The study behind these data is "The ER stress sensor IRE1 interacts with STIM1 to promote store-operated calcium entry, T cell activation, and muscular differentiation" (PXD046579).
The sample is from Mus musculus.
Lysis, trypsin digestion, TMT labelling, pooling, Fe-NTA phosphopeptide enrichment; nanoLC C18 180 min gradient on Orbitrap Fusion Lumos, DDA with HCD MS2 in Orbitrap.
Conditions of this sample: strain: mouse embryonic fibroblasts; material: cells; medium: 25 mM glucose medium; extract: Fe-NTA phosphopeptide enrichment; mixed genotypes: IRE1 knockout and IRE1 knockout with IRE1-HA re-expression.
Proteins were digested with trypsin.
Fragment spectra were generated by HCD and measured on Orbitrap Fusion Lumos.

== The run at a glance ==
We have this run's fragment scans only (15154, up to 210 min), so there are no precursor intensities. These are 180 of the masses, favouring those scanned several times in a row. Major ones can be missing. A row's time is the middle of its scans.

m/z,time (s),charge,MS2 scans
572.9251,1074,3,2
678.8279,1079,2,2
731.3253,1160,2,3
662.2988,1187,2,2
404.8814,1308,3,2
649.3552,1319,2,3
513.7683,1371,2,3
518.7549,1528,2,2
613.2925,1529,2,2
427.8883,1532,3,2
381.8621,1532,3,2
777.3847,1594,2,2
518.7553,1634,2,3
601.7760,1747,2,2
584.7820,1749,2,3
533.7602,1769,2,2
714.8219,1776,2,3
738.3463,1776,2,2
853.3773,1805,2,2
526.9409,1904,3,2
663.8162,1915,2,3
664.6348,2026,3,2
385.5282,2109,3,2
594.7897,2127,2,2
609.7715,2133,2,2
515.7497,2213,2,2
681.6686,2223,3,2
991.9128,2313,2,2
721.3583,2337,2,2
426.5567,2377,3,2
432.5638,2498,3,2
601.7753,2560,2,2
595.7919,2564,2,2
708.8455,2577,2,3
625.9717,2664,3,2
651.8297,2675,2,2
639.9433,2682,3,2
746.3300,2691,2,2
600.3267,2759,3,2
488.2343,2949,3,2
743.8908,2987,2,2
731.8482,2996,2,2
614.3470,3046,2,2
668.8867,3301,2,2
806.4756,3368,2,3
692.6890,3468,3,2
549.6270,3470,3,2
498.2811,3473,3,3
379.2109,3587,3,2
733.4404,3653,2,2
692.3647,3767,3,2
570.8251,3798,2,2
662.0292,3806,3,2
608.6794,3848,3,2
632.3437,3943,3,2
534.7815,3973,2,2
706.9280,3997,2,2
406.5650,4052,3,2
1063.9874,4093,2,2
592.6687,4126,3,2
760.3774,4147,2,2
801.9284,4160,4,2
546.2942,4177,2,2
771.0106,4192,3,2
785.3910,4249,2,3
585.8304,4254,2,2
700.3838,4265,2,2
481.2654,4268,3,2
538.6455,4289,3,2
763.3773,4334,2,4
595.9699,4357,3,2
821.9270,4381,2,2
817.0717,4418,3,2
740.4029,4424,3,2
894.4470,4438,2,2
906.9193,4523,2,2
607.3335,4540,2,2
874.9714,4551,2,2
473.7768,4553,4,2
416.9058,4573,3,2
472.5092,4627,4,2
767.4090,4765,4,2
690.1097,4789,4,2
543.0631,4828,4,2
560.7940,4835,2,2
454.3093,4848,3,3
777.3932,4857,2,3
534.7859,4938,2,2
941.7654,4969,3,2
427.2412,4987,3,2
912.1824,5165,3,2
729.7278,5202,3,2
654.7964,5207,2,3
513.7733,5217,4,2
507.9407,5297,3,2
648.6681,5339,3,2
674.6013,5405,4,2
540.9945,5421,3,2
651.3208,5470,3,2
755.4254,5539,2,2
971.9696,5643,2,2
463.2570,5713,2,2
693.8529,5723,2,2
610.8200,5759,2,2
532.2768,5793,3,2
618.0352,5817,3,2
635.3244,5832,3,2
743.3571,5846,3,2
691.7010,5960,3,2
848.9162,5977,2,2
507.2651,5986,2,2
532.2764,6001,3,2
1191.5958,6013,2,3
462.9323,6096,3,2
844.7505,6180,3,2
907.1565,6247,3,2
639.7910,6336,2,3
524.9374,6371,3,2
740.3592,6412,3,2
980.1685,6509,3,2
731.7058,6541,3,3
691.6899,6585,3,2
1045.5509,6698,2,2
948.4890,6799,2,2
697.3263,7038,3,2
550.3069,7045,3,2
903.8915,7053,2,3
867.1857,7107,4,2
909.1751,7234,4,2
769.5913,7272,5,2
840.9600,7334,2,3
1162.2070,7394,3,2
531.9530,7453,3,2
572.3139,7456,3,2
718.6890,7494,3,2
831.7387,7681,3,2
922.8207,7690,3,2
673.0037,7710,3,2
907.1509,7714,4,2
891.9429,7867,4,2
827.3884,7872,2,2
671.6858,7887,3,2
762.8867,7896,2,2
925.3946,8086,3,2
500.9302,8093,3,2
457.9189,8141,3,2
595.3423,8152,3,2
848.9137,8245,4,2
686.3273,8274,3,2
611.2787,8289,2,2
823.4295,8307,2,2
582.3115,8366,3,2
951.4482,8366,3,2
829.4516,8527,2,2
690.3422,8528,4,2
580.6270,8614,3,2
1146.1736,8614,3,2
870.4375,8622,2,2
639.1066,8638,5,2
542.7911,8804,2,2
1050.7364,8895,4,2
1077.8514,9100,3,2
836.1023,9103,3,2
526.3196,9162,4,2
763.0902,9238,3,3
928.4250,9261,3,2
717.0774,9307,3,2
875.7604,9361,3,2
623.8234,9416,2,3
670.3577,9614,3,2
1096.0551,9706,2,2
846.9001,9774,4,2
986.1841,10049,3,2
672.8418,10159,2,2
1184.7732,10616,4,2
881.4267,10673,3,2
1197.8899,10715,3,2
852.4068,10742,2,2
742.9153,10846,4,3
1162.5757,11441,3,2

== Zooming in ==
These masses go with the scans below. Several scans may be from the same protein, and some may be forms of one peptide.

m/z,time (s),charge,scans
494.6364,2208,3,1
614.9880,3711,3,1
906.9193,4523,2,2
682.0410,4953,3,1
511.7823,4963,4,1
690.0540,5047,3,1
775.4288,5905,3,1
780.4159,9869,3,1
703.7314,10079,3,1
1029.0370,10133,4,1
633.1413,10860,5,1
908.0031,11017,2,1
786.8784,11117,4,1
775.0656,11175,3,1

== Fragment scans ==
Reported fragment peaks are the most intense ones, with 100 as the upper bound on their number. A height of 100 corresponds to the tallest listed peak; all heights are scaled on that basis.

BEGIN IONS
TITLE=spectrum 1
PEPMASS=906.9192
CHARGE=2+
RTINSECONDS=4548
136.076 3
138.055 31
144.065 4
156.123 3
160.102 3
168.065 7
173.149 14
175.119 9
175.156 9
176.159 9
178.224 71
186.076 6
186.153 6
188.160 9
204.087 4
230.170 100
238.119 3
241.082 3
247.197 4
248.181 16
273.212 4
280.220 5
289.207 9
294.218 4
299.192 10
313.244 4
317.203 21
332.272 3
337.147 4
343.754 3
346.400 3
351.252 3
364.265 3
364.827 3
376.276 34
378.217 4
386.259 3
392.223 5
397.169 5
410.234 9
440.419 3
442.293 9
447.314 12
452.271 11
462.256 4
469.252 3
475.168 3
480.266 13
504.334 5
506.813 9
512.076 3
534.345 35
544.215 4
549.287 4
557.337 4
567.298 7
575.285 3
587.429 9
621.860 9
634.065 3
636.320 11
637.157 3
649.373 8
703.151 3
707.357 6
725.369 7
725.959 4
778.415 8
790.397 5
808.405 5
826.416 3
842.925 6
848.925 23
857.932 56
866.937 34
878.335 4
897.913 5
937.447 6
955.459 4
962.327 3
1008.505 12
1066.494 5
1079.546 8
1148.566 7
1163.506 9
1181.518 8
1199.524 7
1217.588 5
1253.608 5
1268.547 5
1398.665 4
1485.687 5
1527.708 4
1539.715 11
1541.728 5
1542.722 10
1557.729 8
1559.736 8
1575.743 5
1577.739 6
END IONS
Labelled peaks: y(1) 376.276; y(2) 447.314; y(3) 534.345; y(4) 649.373; y(5) 778.415; y(7) 1008.505; y(8) 1079.546; b(1) 317.203; b(2) 480.266; b(3) 567.298; y(9)-H3PO4 1148.566; y(11)-H3PO4 1398.665; b(2)-H2O 462.256; b(3)-H2O 549.287; b(4)-H3PO4 636.320; b(5)-H3PO4 707.357; b(6)-H3PO4 808.405; b(7)-H3PO4 937.447; b(8)-H3PO4 1066.494; b(9)-H3PO4 1181.518; b(10)-H3PO4 1268.547; a(1) 289.207; a(2) 452.271; p-H3PO4++ 857.932; p-H2O++ 897.913; internal-TEED 475.168; immonium Y 136.076; cleaved tag 230.170
Top candidate: (tmt)-SYSS(ph)ATEEDSAK(tmt)
Probability: 98%
From: Protein SREK1IP1 (Srek1ip1, Q4V9W2)

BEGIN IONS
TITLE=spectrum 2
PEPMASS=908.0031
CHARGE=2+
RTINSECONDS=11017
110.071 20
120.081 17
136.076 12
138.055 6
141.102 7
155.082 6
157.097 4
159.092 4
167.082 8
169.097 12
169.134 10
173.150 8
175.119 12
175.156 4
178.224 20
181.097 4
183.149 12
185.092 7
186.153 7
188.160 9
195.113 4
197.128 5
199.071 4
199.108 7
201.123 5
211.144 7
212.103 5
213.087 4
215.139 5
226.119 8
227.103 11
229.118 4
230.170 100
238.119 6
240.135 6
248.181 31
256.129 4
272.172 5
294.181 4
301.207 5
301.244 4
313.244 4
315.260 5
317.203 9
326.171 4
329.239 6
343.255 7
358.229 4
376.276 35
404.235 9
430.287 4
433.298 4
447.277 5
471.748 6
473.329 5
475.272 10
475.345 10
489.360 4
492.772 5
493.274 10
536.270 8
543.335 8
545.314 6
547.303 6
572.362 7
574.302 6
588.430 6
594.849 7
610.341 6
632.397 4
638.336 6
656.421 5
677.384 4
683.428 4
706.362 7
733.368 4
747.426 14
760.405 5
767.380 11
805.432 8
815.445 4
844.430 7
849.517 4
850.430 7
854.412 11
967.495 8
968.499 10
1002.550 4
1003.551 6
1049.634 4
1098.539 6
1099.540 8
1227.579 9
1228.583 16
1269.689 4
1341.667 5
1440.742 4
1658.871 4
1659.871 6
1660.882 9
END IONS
Labelled peaks: y(1) 376.276; y(2) 475.345; y(3) 588.430; b(1) 317.203; b(2) 404.235; b(3) 475.272; b(4) 638.336; b(5) 767.380; b(6) 854.412; b(7) 967.495; b(8) 1098.539; b(9) 1227.579; a(3) 447.277; a(4) 610.341; immonium Y 136.076; cleaved tag 230.170; b(7) isotope 968.499
Top candidate: (tmt)-SSAYESLMEIVK(tmt)
Probability: 99%
From: Importin subunit beta-1 (Kpnb1, P70168)

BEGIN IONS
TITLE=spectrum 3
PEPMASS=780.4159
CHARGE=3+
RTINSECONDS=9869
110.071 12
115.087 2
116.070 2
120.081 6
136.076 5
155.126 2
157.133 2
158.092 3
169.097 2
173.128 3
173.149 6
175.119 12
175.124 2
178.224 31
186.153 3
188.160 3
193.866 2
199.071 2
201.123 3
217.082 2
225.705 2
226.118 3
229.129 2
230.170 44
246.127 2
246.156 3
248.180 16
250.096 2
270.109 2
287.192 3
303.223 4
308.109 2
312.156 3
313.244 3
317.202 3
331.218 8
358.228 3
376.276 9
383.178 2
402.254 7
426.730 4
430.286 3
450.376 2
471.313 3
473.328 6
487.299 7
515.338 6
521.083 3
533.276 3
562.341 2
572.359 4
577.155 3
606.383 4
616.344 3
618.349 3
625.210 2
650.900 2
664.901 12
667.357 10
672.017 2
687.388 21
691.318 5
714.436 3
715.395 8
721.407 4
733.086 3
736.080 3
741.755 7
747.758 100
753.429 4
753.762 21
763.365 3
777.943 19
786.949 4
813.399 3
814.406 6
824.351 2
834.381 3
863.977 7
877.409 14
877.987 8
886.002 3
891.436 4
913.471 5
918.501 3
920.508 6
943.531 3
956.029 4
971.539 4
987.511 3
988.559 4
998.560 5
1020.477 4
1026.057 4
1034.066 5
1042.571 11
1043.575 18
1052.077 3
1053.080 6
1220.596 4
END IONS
Labelled peaks: y(1) 175.119; y(2) 246.156; y(4) 487.299; y(5) 616.344; b(1) 331.218; b(2) 402.254; b(3) 515.338; b(4) 572.359; b(5) 687.388; b(8) 971.539; b(9)++ 664.901; b(10)++ 714.436; y(1)-NH3 158.092; y(2)-NH3 229.129; y(7)-H3PO4 814.406; y(8)-H3PO4 913.471; y(11)-H3PO4++ 721.407; y(12)-H3PO4++ 777.943; y(14)-H3PO4++ 863.977; y(15)-H3PO4++ 920.508; y(16)-H3PO4++ 956.029; b(13)-H3PO4++ 877.987; b(15)-H3PO4++ 998.560; b(16)-H3PO4++ 1034.066; a(1) 303.223; p-H3PO4+++ 747.758; cleaved tag 230.170
Top candidate: (tmt)-TALGDIGNK(tmt)VS(ph)EELQAR
Probability: 99%
From: G2/mitotic-specific cyclin-B1 (Ccnb1, P24860)
Likely also present: (tmt)-SSETENIESLETVGEC(cam)LGR (3+), giving b(3) 533.276; y(6) 691.318; b(5) 763.365; b(6) 877.409; y(8) 891.436; y(9) 1020.477; y(11) 1220.596

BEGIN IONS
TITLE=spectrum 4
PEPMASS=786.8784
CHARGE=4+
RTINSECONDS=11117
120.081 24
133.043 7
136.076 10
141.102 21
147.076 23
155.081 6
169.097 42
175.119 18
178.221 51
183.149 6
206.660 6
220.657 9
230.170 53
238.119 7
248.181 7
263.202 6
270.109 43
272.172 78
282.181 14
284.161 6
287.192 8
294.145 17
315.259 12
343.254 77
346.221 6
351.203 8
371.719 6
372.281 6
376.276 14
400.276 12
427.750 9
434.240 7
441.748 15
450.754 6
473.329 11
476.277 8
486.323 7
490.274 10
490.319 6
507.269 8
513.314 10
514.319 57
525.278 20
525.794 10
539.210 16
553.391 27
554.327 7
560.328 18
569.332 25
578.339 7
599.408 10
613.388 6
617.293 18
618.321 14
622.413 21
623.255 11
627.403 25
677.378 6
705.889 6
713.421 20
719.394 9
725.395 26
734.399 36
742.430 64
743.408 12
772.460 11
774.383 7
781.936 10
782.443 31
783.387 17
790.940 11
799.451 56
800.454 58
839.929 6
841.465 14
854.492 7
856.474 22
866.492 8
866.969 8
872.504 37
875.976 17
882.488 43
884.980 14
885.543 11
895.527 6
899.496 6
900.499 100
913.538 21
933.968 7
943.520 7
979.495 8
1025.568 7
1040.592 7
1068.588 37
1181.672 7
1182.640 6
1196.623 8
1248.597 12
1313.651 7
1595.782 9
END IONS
Labelled peaks: y(1) 147.076; y(2) 294.145; y(5) 617.293; b(1) 343.254; b(3) 553.391; b(4) 713.421; b(5) 800.454; b(6) 913.538; b(9) 1182.640; y(11)-H3PO4 1313.651; y(14)-H3PO4 1595.782; b(5)-H2O 782.443; b(6)-H2O 895.527; a(1) 315.259; a(5) 772.460; a(6) 885.543; immonium F 120.081; immonium C(cam) 133.043; cleaved tag 230.170
Top candidate: (tmt)-LPLC(cam)SLPGDPGDGPQTELQRS(ph)PPEFQ
Probability: 85%
From: Ataxin-7-like protein 3B (Atxn7l3b, Q3UD01)

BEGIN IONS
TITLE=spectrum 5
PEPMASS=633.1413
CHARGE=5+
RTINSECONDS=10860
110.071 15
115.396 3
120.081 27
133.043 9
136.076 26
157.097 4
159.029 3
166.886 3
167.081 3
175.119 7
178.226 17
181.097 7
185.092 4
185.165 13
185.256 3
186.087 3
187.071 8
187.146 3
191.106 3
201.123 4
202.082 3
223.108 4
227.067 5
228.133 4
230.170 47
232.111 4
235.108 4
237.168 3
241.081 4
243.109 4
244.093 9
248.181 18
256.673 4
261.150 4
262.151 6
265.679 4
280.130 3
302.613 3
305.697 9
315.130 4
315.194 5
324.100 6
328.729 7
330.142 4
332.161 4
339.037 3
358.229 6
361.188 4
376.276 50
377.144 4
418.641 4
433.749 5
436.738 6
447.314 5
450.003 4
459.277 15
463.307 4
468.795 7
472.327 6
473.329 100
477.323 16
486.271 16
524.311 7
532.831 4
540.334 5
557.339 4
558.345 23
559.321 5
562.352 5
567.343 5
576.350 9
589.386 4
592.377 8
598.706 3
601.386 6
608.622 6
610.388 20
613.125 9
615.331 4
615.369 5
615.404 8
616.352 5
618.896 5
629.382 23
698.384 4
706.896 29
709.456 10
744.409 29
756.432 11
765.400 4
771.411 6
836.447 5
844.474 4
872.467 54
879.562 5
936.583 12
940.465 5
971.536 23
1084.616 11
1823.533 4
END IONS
Labelled peaks: y(1) 376.276; y(2) 473.329; y(2)++ 237.168; y(3) 610.388; y(3)++ 305.697; y(4) 709.456; y(6) 879.562; y(7) 936.583; y(7)++ 468.795; y(11)++ 706.896; y(12)++ 756.432; y(13)++ 836.447; b(1) 358.229; b(2) 459.277; b(3) 558.345; b(4) 629.382; b(5) 744.409; b(6) 872.467; b(7) 971.536; b(8) 1084.616; y(3)-H2O 592.377; y(8)-NH3++ 524.311; y(11)-NH3++ 698.384; b(3)-H2O 540.334; a(4) 601.386; a(6) 844.474; internal-VG 157.097; internal-QG 186.087; internal-AD 187.071; internal-TV 201.123; internal-SN 202.082; internal-QV 228.133; internal-FS 235.108; internal-NQ 243.109; internal-DQ 244.093; internal-ADQ 315.130; internal-YC(cam) 324.100; internal-SNQ 330.142; immonium H 110.071; immonium F 120.081; immonium C(cam) 133.043; immonium Y 136.076; cleaved tag 230.170
Top candidate: (tmt)-QTVADQVLVGSYC(cam)VFSNQGGLVHPK(tmt)
Probability: 99%
From: Eukaryotic translation initiation factor 6 (Eif6, O55135)

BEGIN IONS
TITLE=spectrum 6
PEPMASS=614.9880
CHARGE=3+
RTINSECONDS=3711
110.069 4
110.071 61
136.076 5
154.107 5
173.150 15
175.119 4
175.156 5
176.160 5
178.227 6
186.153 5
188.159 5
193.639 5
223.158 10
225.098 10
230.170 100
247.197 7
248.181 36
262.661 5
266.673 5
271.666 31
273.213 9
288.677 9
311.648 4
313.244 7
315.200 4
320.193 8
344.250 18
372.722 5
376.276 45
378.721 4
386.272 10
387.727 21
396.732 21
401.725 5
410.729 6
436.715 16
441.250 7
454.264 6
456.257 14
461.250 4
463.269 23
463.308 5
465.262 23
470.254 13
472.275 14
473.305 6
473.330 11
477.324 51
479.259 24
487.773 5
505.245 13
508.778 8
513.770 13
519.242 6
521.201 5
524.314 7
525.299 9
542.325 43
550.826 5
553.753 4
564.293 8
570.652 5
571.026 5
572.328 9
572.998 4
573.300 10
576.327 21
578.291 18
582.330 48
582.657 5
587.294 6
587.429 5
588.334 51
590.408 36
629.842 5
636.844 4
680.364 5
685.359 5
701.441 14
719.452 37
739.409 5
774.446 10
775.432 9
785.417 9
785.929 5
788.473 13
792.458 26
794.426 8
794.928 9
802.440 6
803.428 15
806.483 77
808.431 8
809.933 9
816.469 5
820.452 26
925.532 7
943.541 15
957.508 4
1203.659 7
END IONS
Labelled peaks: y(1) 376.276; y(2) 477.324; y(3) 590.408; y(4) 719.452; y(5) 806.483; y(6) 943.541; y(6)++ 472.275; y(8) 1203.659; b(1) 386.272; b(1)++ 193.639; b(2) 473.305; b(6)++ 519.242; y(4)-H2O 701.441; y(5)-H2O 788.473; y(6)-H2O 925.532; y(6)-H2O++ 463.269; y(9)-H3PO4++ 636.844; y(10)-H3PO4++ 680.364; b(3)-H3PO4 542.325; b(3)-H3PO4++ 271.666; b(3)-H2O++ 311.648; b(4)-H3PO4++ 320.193; b(5)-H3PO4 802.440; b(5)-H3PO4++ 401.725; b(6)-H3PO4++ 470.254; b(7)-H3PO4++ 513.770; b(7)-H2O++ 553.753; b(8)-H3PO4++ 578.291; b(10)-H3PO4++ 685.359; p-H3PO4+++ 582.330; internal-HS 225.098; immonium H 110.071; immonium Y 136.076; cleaved tag 230.170
Top candidate: (tmt)-RSS(ph)PYHSELTK(tmt)
Probability: 98%
From: Protein SREK1IP1 (Srek1ip1, Q4V9W2)

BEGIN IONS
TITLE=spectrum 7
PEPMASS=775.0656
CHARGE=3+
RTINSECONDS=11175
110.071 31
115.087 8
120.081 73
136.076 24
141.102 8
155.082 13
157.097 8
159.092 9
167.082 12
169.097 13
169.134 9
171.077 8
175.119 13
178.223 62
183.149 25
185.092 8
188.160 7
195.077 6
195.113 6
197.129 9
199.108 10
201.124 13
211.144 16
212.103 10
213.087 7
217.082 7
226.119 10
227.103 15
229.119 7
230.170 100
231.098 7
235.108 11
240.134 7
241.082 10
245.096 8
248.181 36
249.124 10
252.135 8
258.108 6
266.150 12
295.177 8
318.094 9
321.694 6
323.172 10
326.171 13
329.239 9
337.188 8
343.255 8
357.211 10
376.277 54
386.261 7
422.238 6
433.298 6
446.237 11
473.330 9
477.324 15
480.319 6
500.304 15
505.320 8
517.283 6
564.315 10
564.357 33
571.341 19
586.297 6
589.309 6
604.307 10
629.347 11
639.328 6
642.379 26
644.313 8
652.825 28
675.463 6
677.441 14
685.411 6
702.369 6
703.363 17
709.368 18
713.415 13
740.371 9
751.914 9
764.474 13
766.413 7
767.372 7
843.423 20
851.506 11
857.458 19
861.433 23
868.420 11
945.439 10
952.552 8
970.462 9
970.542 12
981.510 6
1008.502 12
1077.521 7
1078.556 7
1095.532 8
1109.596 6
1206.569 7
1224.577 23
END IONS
Labelled peaks: y(1) 376.277; y(2) 477.324; y(3) 564.357; y(4) 677.441; y(5) 764.474; y(6) 851.506; y(7) 952.552; b(3) 517.283; b(4) 703.363; b(6) 861.433; b(7) 1008.502; b(8) 1095.532; b(9) 1224.577; b(6)-H2O 843.423; b(8)-H2O 1077.521; b(9)-H2O 1206.569; immonium F 120.081; immonium W 159.092; cleaved tag 230.170
Top candidate: (tmt)-ETGWASFSEFTSSLSTK(tmt)
Probability: 99%
From: Serine/threonine-protein phosphatase 6 regulatory subunit 3 (Ppp6r3, Q922D4)

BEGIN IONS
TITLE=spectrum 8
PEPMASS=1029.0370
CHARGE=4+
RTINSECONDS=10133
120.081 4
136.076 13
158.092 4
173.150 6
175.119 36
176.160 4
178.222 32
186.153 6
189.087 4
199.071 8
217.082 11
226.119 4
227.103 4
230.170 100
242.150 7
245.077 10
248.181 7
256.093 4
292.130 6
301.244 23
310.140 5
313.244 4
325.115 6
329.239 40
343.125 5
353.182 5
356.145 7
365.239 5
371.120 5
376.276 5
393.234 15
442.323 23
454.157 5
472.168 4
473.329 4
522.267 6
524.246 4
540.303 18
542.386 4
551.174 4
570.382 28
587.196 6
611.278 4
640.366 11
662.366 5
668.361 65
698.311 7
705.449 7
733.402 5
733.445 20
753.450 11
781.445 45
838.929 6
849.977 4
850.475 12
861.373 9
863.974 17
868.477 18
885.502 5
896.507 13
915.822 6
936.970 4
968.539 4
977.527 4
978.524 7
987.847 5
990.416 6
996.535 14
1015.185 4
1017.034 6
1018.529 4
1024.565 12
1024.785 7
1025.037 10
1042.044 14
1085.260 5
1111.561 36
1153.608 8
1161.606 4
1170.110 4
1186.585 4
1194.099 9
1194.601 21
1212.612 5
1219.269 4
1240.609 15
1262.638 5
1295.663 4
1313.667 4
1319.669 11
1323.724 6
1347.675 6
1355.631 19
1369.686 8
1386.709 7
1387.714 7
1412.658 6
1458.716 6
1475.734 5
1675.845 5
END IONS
Labelled peaks: y(1) 175.119; y(4) 524.246; y(5) 611.278; y(6) 698.311; y(7) 861.373; y(8) 990.416; y(9) 1347.675; y(10) 1475.734; y(12) 1675.845; y(19)++ 1194.099; b(1) 329.239; b(2) 442.323; b(3) 570.382; b(4) 733.445; b(5) 896.507; b(6) 1024.565; b(7) 1153.608; b(9) 1369.686; b(10)++ 863.974; b(16)++ 1170.110; b(28)+++ 1313.667; y(1)-NH3 158.092; y(10)-NH3 1458.716; b(16)-NH3++ 1161.606; a(1) 301.244; a(3) 542.386; a(4) 705.449; p-NH3++++ 1024.785; internal-PEE 356.145; immonium F 120.081; immonium Y 136.076; cleaved tag 230.170; p-NH3++++ isotope 1025.037; y(19)++ isotope 1194.601
Top candidate: (tmt)-VLQYYQESEK(tmt)PEELGSVTVQK(tmt)EYSSSFDR
Probability: 99%
From: Mitochondrial carrier homolog 2 (Mtch2, Q791V5)

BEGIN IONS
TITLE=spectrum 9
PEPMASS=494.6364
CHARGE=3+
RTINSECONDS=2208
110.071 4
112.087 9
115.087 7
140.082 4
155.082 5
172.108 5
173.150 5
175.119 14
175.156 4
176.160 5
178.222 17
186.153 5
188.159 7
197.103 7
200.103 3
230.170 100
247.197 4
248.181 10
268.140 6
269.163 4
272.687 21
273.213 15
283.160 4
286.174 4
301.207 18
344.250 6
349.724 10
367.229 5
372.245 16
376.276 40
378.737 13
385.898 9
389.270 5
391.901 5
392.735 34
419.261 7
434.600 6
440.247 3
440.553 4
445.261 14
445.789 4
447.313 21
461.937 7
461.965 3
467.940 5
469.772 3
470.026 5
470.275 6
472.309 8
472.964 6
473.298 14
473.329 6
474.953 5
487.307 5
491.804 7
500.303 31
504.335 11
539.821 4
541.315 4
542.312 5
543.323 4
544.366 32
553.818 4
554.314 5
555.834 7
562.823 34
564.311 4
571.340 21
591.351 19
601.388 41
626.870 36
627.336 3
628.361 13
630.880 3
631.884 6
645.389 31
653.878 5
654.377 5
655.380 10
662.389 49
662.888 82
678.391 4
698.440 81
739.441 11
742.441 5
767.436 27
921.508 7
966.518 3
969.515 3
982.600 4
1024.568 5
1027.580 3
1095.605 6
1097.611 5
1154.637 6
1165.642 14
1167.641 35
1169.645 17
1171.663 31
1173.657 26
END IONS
Labelled peaks: y(1) 376.276; y(2) 447.313; y(3) 544.366; y(3)++ 272.687; y(4) 601.388; y(5) 698.440; y(5)++ 349.724; y(8) 982.600; y(8)++ 491.804; y(9)++ 555.834; y(10)++ 591.351; b(1) 301.207; b(2) 372.245; b(3) 500.303; b(4) 571.340; b(5) 628.361; b(6)++ 392.735; b(8)++ 469.772; b(10)++ 553.818; y(6)-NH3++ 419.261; b(4)-NH3 554.314; b(6)-NH3 767.436; b(8)-NH3 921.508; a(1) 273.213; a(2) 344.250; a(3) 472.309; immonium R-NH3 112.087; cleaved tag 230.170
Top candidate: (tmt)-AAQAGRPGPAK(tmt)
Probability: 99%
From: Serine/threonine-protein kinase VRK1 (Vrk1, Q80X41)

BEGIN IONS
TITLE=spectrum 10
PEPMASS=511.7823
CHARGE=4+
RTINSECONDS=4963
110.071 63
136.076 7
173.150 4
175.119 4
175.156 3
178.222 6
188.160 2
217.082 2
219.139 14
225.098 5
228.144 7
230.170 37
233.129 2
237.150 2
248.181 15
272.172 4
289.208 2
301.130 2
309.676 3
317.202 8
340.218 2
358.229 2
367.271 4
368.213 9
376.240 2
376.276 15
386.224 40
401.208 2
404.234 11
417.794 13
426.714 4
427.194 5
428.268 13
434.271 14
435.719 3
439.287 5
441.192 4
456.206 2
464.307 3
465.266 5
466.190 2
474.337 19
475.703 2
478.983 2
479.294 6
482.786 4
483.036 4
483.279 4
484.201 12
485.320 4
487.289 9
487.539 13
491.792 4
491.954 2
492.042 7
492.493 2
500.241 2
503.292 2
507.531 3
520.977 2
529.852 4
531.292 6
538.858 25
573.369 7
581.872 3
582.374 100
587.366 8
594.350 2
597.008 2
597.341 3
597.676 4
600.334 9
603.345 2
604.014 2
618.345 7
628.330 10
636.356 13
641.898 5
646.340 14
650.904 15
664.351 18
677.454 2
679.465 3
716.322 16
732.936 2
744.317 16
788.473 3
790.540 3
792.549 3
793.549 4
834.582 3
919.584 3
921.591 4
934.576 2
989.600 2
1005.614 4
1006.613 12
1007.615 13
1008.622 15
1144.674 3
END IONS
Labelled peaks: y(1) 376.276; y(2)++ 367.271; y(3) 834.582; y(3)++ 417.794; y(4)++ 474.337; y(5)++ 538.858; y(6)++ 582.374; y(7)++ 650.904; y(7)+++ 434.271; y(9)+++ 520.977; b(1) 317.202; b(2) 484.201; b(4) 744.317; b(5)++ 441.192; y(5)-H2O++ 529.852; y(6)-H2O++ 573.369; y(7)-H2O++ 641.898; b(2)-H3PO4 386.224; b(2)-H2O 466.190; b(3)-H3PO4 483.279; b(4)-H3PO4 646.340; b(6)-H3PO4++ 435.719; b(6)-H2O++ 475.703; b(7)-H3PO4++ 500.241; a(1) 289.208; a(2) 456.206; a(4) 716.322; p-H3PO4++++ 487.289; p-NH3++++ 507.531; internal-SE 217.082; internal-HS 225.098; internal-YH 301.130; immonium H 110.071; immonium Y 136.076; cleaved tag 230.170; p-H3PO4++++ isotope 487.539
Top candidate: (tmt)-SS(ph)PYHSELTK(tmt)K(tmt)
Probability: 98%
From: Protein SREK1IP1 (Srek1ip1, Q4V9W2)

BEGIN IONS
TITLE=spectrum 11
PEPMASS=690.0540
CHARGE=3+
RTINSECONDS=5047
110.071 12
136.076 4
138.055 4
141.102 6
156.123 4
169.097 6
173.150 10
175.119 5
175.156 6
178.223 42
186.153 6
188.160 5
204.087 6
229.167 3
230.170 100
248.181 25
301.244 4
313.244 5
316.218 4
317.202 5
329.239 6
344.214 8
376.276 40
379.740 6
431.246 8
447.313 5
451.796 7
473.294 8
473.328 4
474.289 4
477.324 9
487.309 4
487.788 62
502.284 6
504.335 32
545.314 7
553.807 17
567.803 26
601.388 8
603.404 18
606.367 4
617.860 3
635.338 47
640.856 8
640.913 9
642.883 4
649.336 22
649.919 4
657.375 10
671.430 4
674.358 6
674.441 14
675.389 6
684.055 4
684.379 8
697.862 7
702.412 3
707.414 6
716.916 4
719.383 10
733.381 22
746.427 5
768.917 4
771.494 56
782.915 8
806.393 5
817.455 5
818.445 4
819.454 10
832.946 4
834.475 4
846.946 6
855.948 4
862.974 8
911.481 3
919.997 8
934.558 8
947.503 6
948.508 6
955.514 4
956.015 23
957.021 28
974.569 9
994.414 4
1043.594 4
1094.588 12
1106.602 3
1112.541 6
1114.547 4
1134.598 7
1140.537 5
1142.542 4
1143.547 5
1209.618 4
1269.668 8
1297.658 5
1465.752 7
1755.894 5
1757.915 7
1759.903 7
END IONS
Labelled peaks: y(1) 376.276; y(2) 504.335; y(3) 603.404; y(4) 674.441; y(5) 771.494; y(6) 934.558; y(7) 1094.588; y(8) 1209.618; y(10)++ 819.454; y(11)++ 862.974; b(1) 344.214; b(2) 431.246; b(3) 502.284; b(5) 974.569; b(5)++ 487.788; b(6) 1134.598; b(6)++ 567.803; b(7) 1297.658; b(7)++ 649.336; b(8)++ 697.862; b(9) 1465.752; b(9)++ 733.381; b(10)++ 782.915; b(11)++ 846.946; y(2)-NH3 487.309; a(1) 316.218; a(3) 474.289; a(6) 1106.602; a(7) 1269.668; p-H2O+++ 684.055; p-NH3+++ 684.379; internal-PA-CO 141.102; internal-PA 169.097; internal-K(tmt)D 473.294; immonium Y 136.076; cleaved tag 230.170
Top candidate: (tmt)-NSAK(tmt)DC(cam)YPAVQK(tmt)
Probability: 99%
From: Importin subunit beta-1 (Kpnb1, P70168)

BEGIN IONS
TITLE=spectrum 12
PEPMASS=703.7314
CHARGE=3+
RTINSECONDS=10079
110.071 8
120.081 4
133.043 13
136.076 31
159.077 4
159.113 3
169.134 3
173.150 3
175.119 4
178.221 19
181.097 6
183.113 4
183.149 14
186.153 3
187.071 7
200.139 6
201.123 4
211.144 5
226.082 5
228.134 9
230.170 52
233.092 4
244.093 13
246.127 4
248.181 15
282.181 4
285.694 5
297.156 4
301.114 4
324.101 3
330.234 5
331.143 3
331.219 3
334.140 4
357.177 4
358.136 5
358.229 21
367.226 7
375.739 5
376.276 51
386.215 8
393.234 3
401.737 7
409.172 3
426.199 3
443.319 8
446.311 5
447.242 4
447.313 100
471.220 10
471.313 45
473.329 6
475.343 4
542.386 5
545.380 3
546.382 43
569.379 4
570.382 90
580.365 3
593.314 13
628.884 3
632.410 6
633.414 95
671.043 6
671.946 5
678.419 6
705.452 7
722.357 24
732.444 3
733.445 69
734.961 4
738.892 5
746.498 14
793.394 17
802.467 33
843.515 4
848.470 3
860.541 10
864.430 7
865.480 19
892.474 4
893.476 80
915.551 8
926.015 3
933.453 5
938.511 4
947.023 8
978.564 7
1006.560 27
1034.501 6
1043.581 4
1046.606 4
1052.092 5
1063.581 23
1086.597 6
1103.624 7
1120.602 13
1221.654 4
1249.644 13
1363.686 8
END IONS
Labelled peaks: y(1) 376.276; y(2) 447.313; y(3) 546.382; y(4) 633.414; y(5) 746.498; y(6) 860.541; y(8) 1046.606; y(9) 1103.624; b(1) 358.229; b(2) 471.313; b(3) 570.382; b(4) 733.445; b(5) 893.476; b(6) 1006.560; b(7) 1063.581; b(8) 1120.602; b(9) 1249.644; b(10) 1363.686; y(6)-NH3 843.515; y(9)-NH3 1086.597; a(1) 330.234; a(2) 443.319; a(3) 542.386; a(4) 705.452; a(5) 865.480; a(6) 978.564; a(9) 1221.654; internal-GE-CO 159.077; internal-LS-H2O 183.113; internal-GE 187.071; internal-NL-CO 200.139; internal-LS 201.123; internal-EN-H2O 226.082; internal-NL 228.134; internal-EN 244.093; internal-GEN 301.114; internal-YC(cam) 324.101; internal-C(cam)IG 331.143; internal-ENL 357.177; internal-GGEN 358.136; immonium C(cam) 133.043; immonium Y 136.076; cleaved tag 230.170
Top candidate: (tmt)-QIVYC(cam)IGGENLSVAK(tmt)
Probability: 99%
From: 26S proteasome non-ATPase regulatory subunit 5 (Psmd5, Q8BJY1)

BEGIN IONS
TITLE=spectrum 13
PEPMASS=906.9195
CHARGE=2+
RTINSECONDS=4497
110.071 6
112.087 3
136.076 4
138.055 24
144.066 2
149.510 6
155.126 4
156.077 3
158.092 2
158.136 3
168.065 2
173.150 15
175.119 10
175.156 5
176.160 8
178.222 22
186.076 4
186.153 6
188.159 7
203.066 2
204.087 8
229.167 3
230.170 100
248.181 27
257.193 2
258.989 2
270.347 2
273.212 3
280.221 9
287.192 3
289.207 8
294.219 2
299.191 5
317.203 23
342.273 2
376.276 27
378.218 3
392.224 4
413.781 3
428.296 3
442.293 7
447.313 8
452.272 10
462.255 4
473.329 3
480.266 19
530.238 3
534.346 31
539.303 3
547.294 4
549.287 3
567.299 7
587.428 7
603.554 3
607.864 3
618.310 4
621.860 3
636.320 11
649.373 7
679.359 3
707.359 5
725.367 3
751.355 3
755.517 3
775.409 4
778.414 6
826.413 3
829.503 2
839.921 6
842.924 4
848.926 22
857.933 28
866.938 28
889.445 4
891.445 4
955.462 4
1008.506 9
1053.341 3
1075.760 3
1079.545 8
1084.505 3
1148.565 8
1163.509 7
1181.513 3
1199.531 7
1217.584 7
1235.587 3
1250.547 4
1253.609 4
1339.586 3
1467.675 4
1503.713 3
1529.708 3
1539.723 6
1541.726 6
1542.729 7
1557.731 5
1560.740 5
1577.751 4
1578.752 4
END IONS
The same precursor as scan 1. Shared peaks include scan 1's b(3), y(1), y(2), y(3), y(4), y(5), y(7) and y(8).
Labelled peaks: y(1) 376.276; y(2) 447.313; y(3) 534.346; y(4) 649.373; y(5) 778.414; y(7) 1008.506; y(8) 1079.545; b(1) 317.203; b(2) 480.266; b(3) 567.299; y(6)-H2O 889.445; y(9)-H3PO4 1148.565; y(10)-H3PO4 1235.587; b(2)-H2O 462.255; b(3)-H2O 549.287; b(4)-H3PO4 636.320; b(5)-H3PO4 707.359; b(9)-H3PO4 1181.513; b(11)-H3PO4 1339.586; a(1) 289.207; a(2) 452.272; a(3) 539.303; p-H3PO4++ 857.933; immonium Y 136.076; cleaved tag 230.170
Top candidate: (tmt)-SYSS(ph)ATEEDSAK(tmt)
Probability: 98%
From: Protein SREK1IP1 (Srek1ip1, Q4V9W2)

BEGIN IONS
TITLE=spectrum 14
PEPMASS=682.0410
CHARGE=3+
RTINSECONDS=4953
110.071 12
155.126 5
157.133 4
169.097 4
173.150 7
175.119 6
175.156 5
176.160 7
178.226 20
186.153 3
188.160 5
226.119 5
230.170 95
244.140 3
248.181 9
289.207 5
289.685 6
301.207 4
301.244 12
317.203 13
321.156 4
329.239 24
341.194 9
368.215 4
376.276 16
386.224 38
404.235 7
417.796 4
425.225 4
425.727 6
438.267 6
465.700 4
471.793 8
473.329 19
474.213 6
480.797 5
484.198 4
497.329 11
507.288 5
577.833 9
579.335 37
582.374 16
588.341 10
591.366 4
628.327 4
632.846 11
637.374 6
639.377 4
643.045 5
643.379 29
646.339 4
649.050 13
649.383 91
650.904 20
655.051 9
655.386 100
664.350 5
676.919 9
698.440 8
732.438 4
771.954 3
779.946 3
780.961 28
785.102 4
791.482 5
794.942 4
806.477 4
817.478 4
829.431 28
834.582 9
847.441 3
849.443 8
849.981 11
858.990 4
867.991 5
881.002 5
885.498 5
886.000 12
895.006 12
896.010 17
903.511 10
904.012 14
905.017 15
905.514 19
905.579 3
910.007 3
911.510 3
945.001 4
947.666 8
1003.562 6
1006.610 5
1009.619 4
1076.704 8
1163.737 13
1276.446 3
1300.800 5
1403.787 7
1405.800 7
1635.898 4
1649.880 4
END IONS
The same neutral mass as scan 10, at another charge and at about the same time. The peaks in common include scan 10's b(1), b(2), y(1), y(3), y(3)++, y(6)++ and y(7)++.
Labelled peaks: y(1) 376.276; y(3) 834.582; y(3)++ 417.796; y(4) 947.666; y(5) 1076.704; y(6) 1163.737; y(6)++ 582.374; y(7) 1300.800; y(7)++ 650.904; y(8)++ 732.438; y(9)++ 780.961; b(1) 317.203; b(2) 484.198; y(9)-H2O++ 771.954; b(2)-H3PO4 386.224; b(4)-H3PO4 646.339; a(1) 289.207; p-H3PO4+++ 649.383; immonium H 110.071; cleaved tag 230.170
Top candidate: (tmt)-SS(ph)PYHSELTK(tmt)K(tmt)
Probability: 99%
From: Protein SREK1IP1 (Srek1ip1, Q4V9W2)

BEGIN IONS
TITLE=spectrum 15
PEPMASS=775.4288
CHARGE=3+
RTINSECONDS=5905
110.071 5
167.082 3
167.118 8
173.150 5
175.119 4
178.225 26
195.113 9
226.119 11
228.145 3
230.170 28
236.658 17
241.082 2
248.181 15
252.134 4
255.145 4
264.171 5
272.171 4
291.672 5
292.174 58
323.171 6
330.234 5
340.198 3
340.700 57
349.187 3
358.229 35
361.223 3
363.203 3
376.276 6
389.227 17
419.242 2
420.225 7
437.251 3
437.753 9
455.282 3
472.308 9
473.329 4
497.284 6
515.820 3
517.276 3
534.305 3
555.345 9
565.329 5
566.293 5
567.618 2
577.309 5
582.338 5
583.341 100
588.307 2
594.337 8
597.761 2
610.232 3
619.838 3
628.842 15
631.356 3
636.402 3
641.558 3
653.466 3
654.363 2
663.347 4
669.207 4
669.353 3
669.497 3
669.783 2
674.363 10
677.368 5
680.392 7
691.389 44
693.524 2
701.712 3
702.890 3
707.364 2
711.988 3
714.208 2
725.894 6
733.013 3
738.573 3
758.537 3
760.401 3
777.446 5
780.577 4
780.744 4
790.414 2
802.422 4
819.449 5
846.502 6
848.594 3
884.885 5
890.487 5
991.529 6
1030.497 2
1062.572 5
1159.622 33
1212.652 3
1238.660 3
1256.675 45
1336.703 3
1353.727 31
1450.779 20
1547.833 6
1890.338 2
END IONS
Labelled peaks: y(1) 175.119; y(2) 272.171; y(5) 497.284; y(6) 594.337; y(7) 691.389; y(8) 819.449; y(9) 890.487; y(10) 991.529; y(11) 1062.572; y(12) 1159.622; y(13) 1256.675; y(13)++ 628.842; y(14) 1353.727; y(14)++ 677.368; y(15) 1450.779; y(15)++ 725.894; y(16) 1547.833; b(1) 358.229; b(2) 455.282; b(3) 583.341; b(4) 680.392; b(5) 777.446; y(2)-NH3 255.145; y(6)-NH3 577.309; y(7)-NH3 674.363; y(8)-NH3 802.422; y(13)-H2O 1238.660; y(13)-H2O++ 619.838; y(14)-NH3 1336.703; b(3)-H2O 565.329; a(1) 330.234; a(3) 555.345; internal-PP-CO 167.118; internal-PP 195.113; internal-PQ 226.119; internal-PPG 252.134; internal-PQP 323.171; internal-PPPG 349.187; internal-PPPA 363.203; internal-PQPP 420.225; internal-PQPPP 517.276; internal-PPATAQ 566.293; cleaved tag 230.170
Top candidate: (tmt)-QPQPPPPPPPATAQPPPGAPR
Probability: 99%
From: Striatin-interacting protein 1 (Strip1, Q8C079)

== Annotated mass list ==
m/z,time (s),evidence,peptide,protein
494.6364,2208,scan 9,(tmt)-AAQAGRPGPAK(tmt),Vrk1
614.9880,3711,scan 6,(tmt)-RSS(ph)PYHSELTK(tmt),Srek1ip1
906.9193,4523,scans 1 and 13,(tmt)-SYSS(ph)ATEEDSAK(tmt),Srek1ip1
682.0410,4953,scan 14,(tmt)-SS(ph)PYHSELTK(tmt)K(tmt),Srek1ip1
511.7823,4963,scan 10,(tmt)-SS(ph)PYHSELTK(tmt)K(tmt),Srek1ip1
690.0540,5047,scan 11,(tmt)-NSAK(tmt)DC(cam)YPAVQK(tmt),Kpnb1
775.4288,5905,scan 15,(tmt)-QPQPPPPPPPATAQPPPGAPR,Strip1
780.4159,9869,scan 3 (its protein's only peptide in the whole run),(tmt)-TALGDIGNK(tmt)VS(ph)EELQAR,Ccnb1 (rests on one peptide)
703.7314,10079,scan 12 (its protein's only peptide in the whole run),(tmt)-QIVYC(cam)IGGENLSVAK(tmt),Psmd5 (rests on one peptide)
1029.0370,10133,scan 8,(tmt)-VLQYYQESEK(tmt)PEELGSVTVQK(tmt)EYSSSFDR,Mtch2
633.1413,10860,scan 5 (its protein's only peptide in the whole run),(tmt)-QTVADQVLVGSYC(cam)VFSNQGGLVHPK(tmt),Eif6 (rests on one peptide)
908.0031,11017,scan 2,(tmt)-SSAYESLMEIVK(tmt),Kpnb1
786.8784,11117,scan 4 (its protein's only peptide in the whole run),(tmt)-LPLC(cam)SLPGDPGDGPQTELQRS(ph)PPEFQ,Atxn7l3b (rests on one peptide)
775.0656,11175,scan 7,(tmt)-ETGWASFSEFTSSLSTK(tmt),Ppp6r3

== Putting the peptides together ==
- Scans 1, 6, 10, 13 and 14: 3 peptides of Protein SREK1IP1 (Srek1ip1, Q4V9W2). These scans cover residues 94-105 and 142-153 of its 153 residues.
- Scans 2 and 11: 2 peptides of Importin subunit beta-1 (Kpnb1, P70168). These scans cover residues 526-549 of its 876 residues.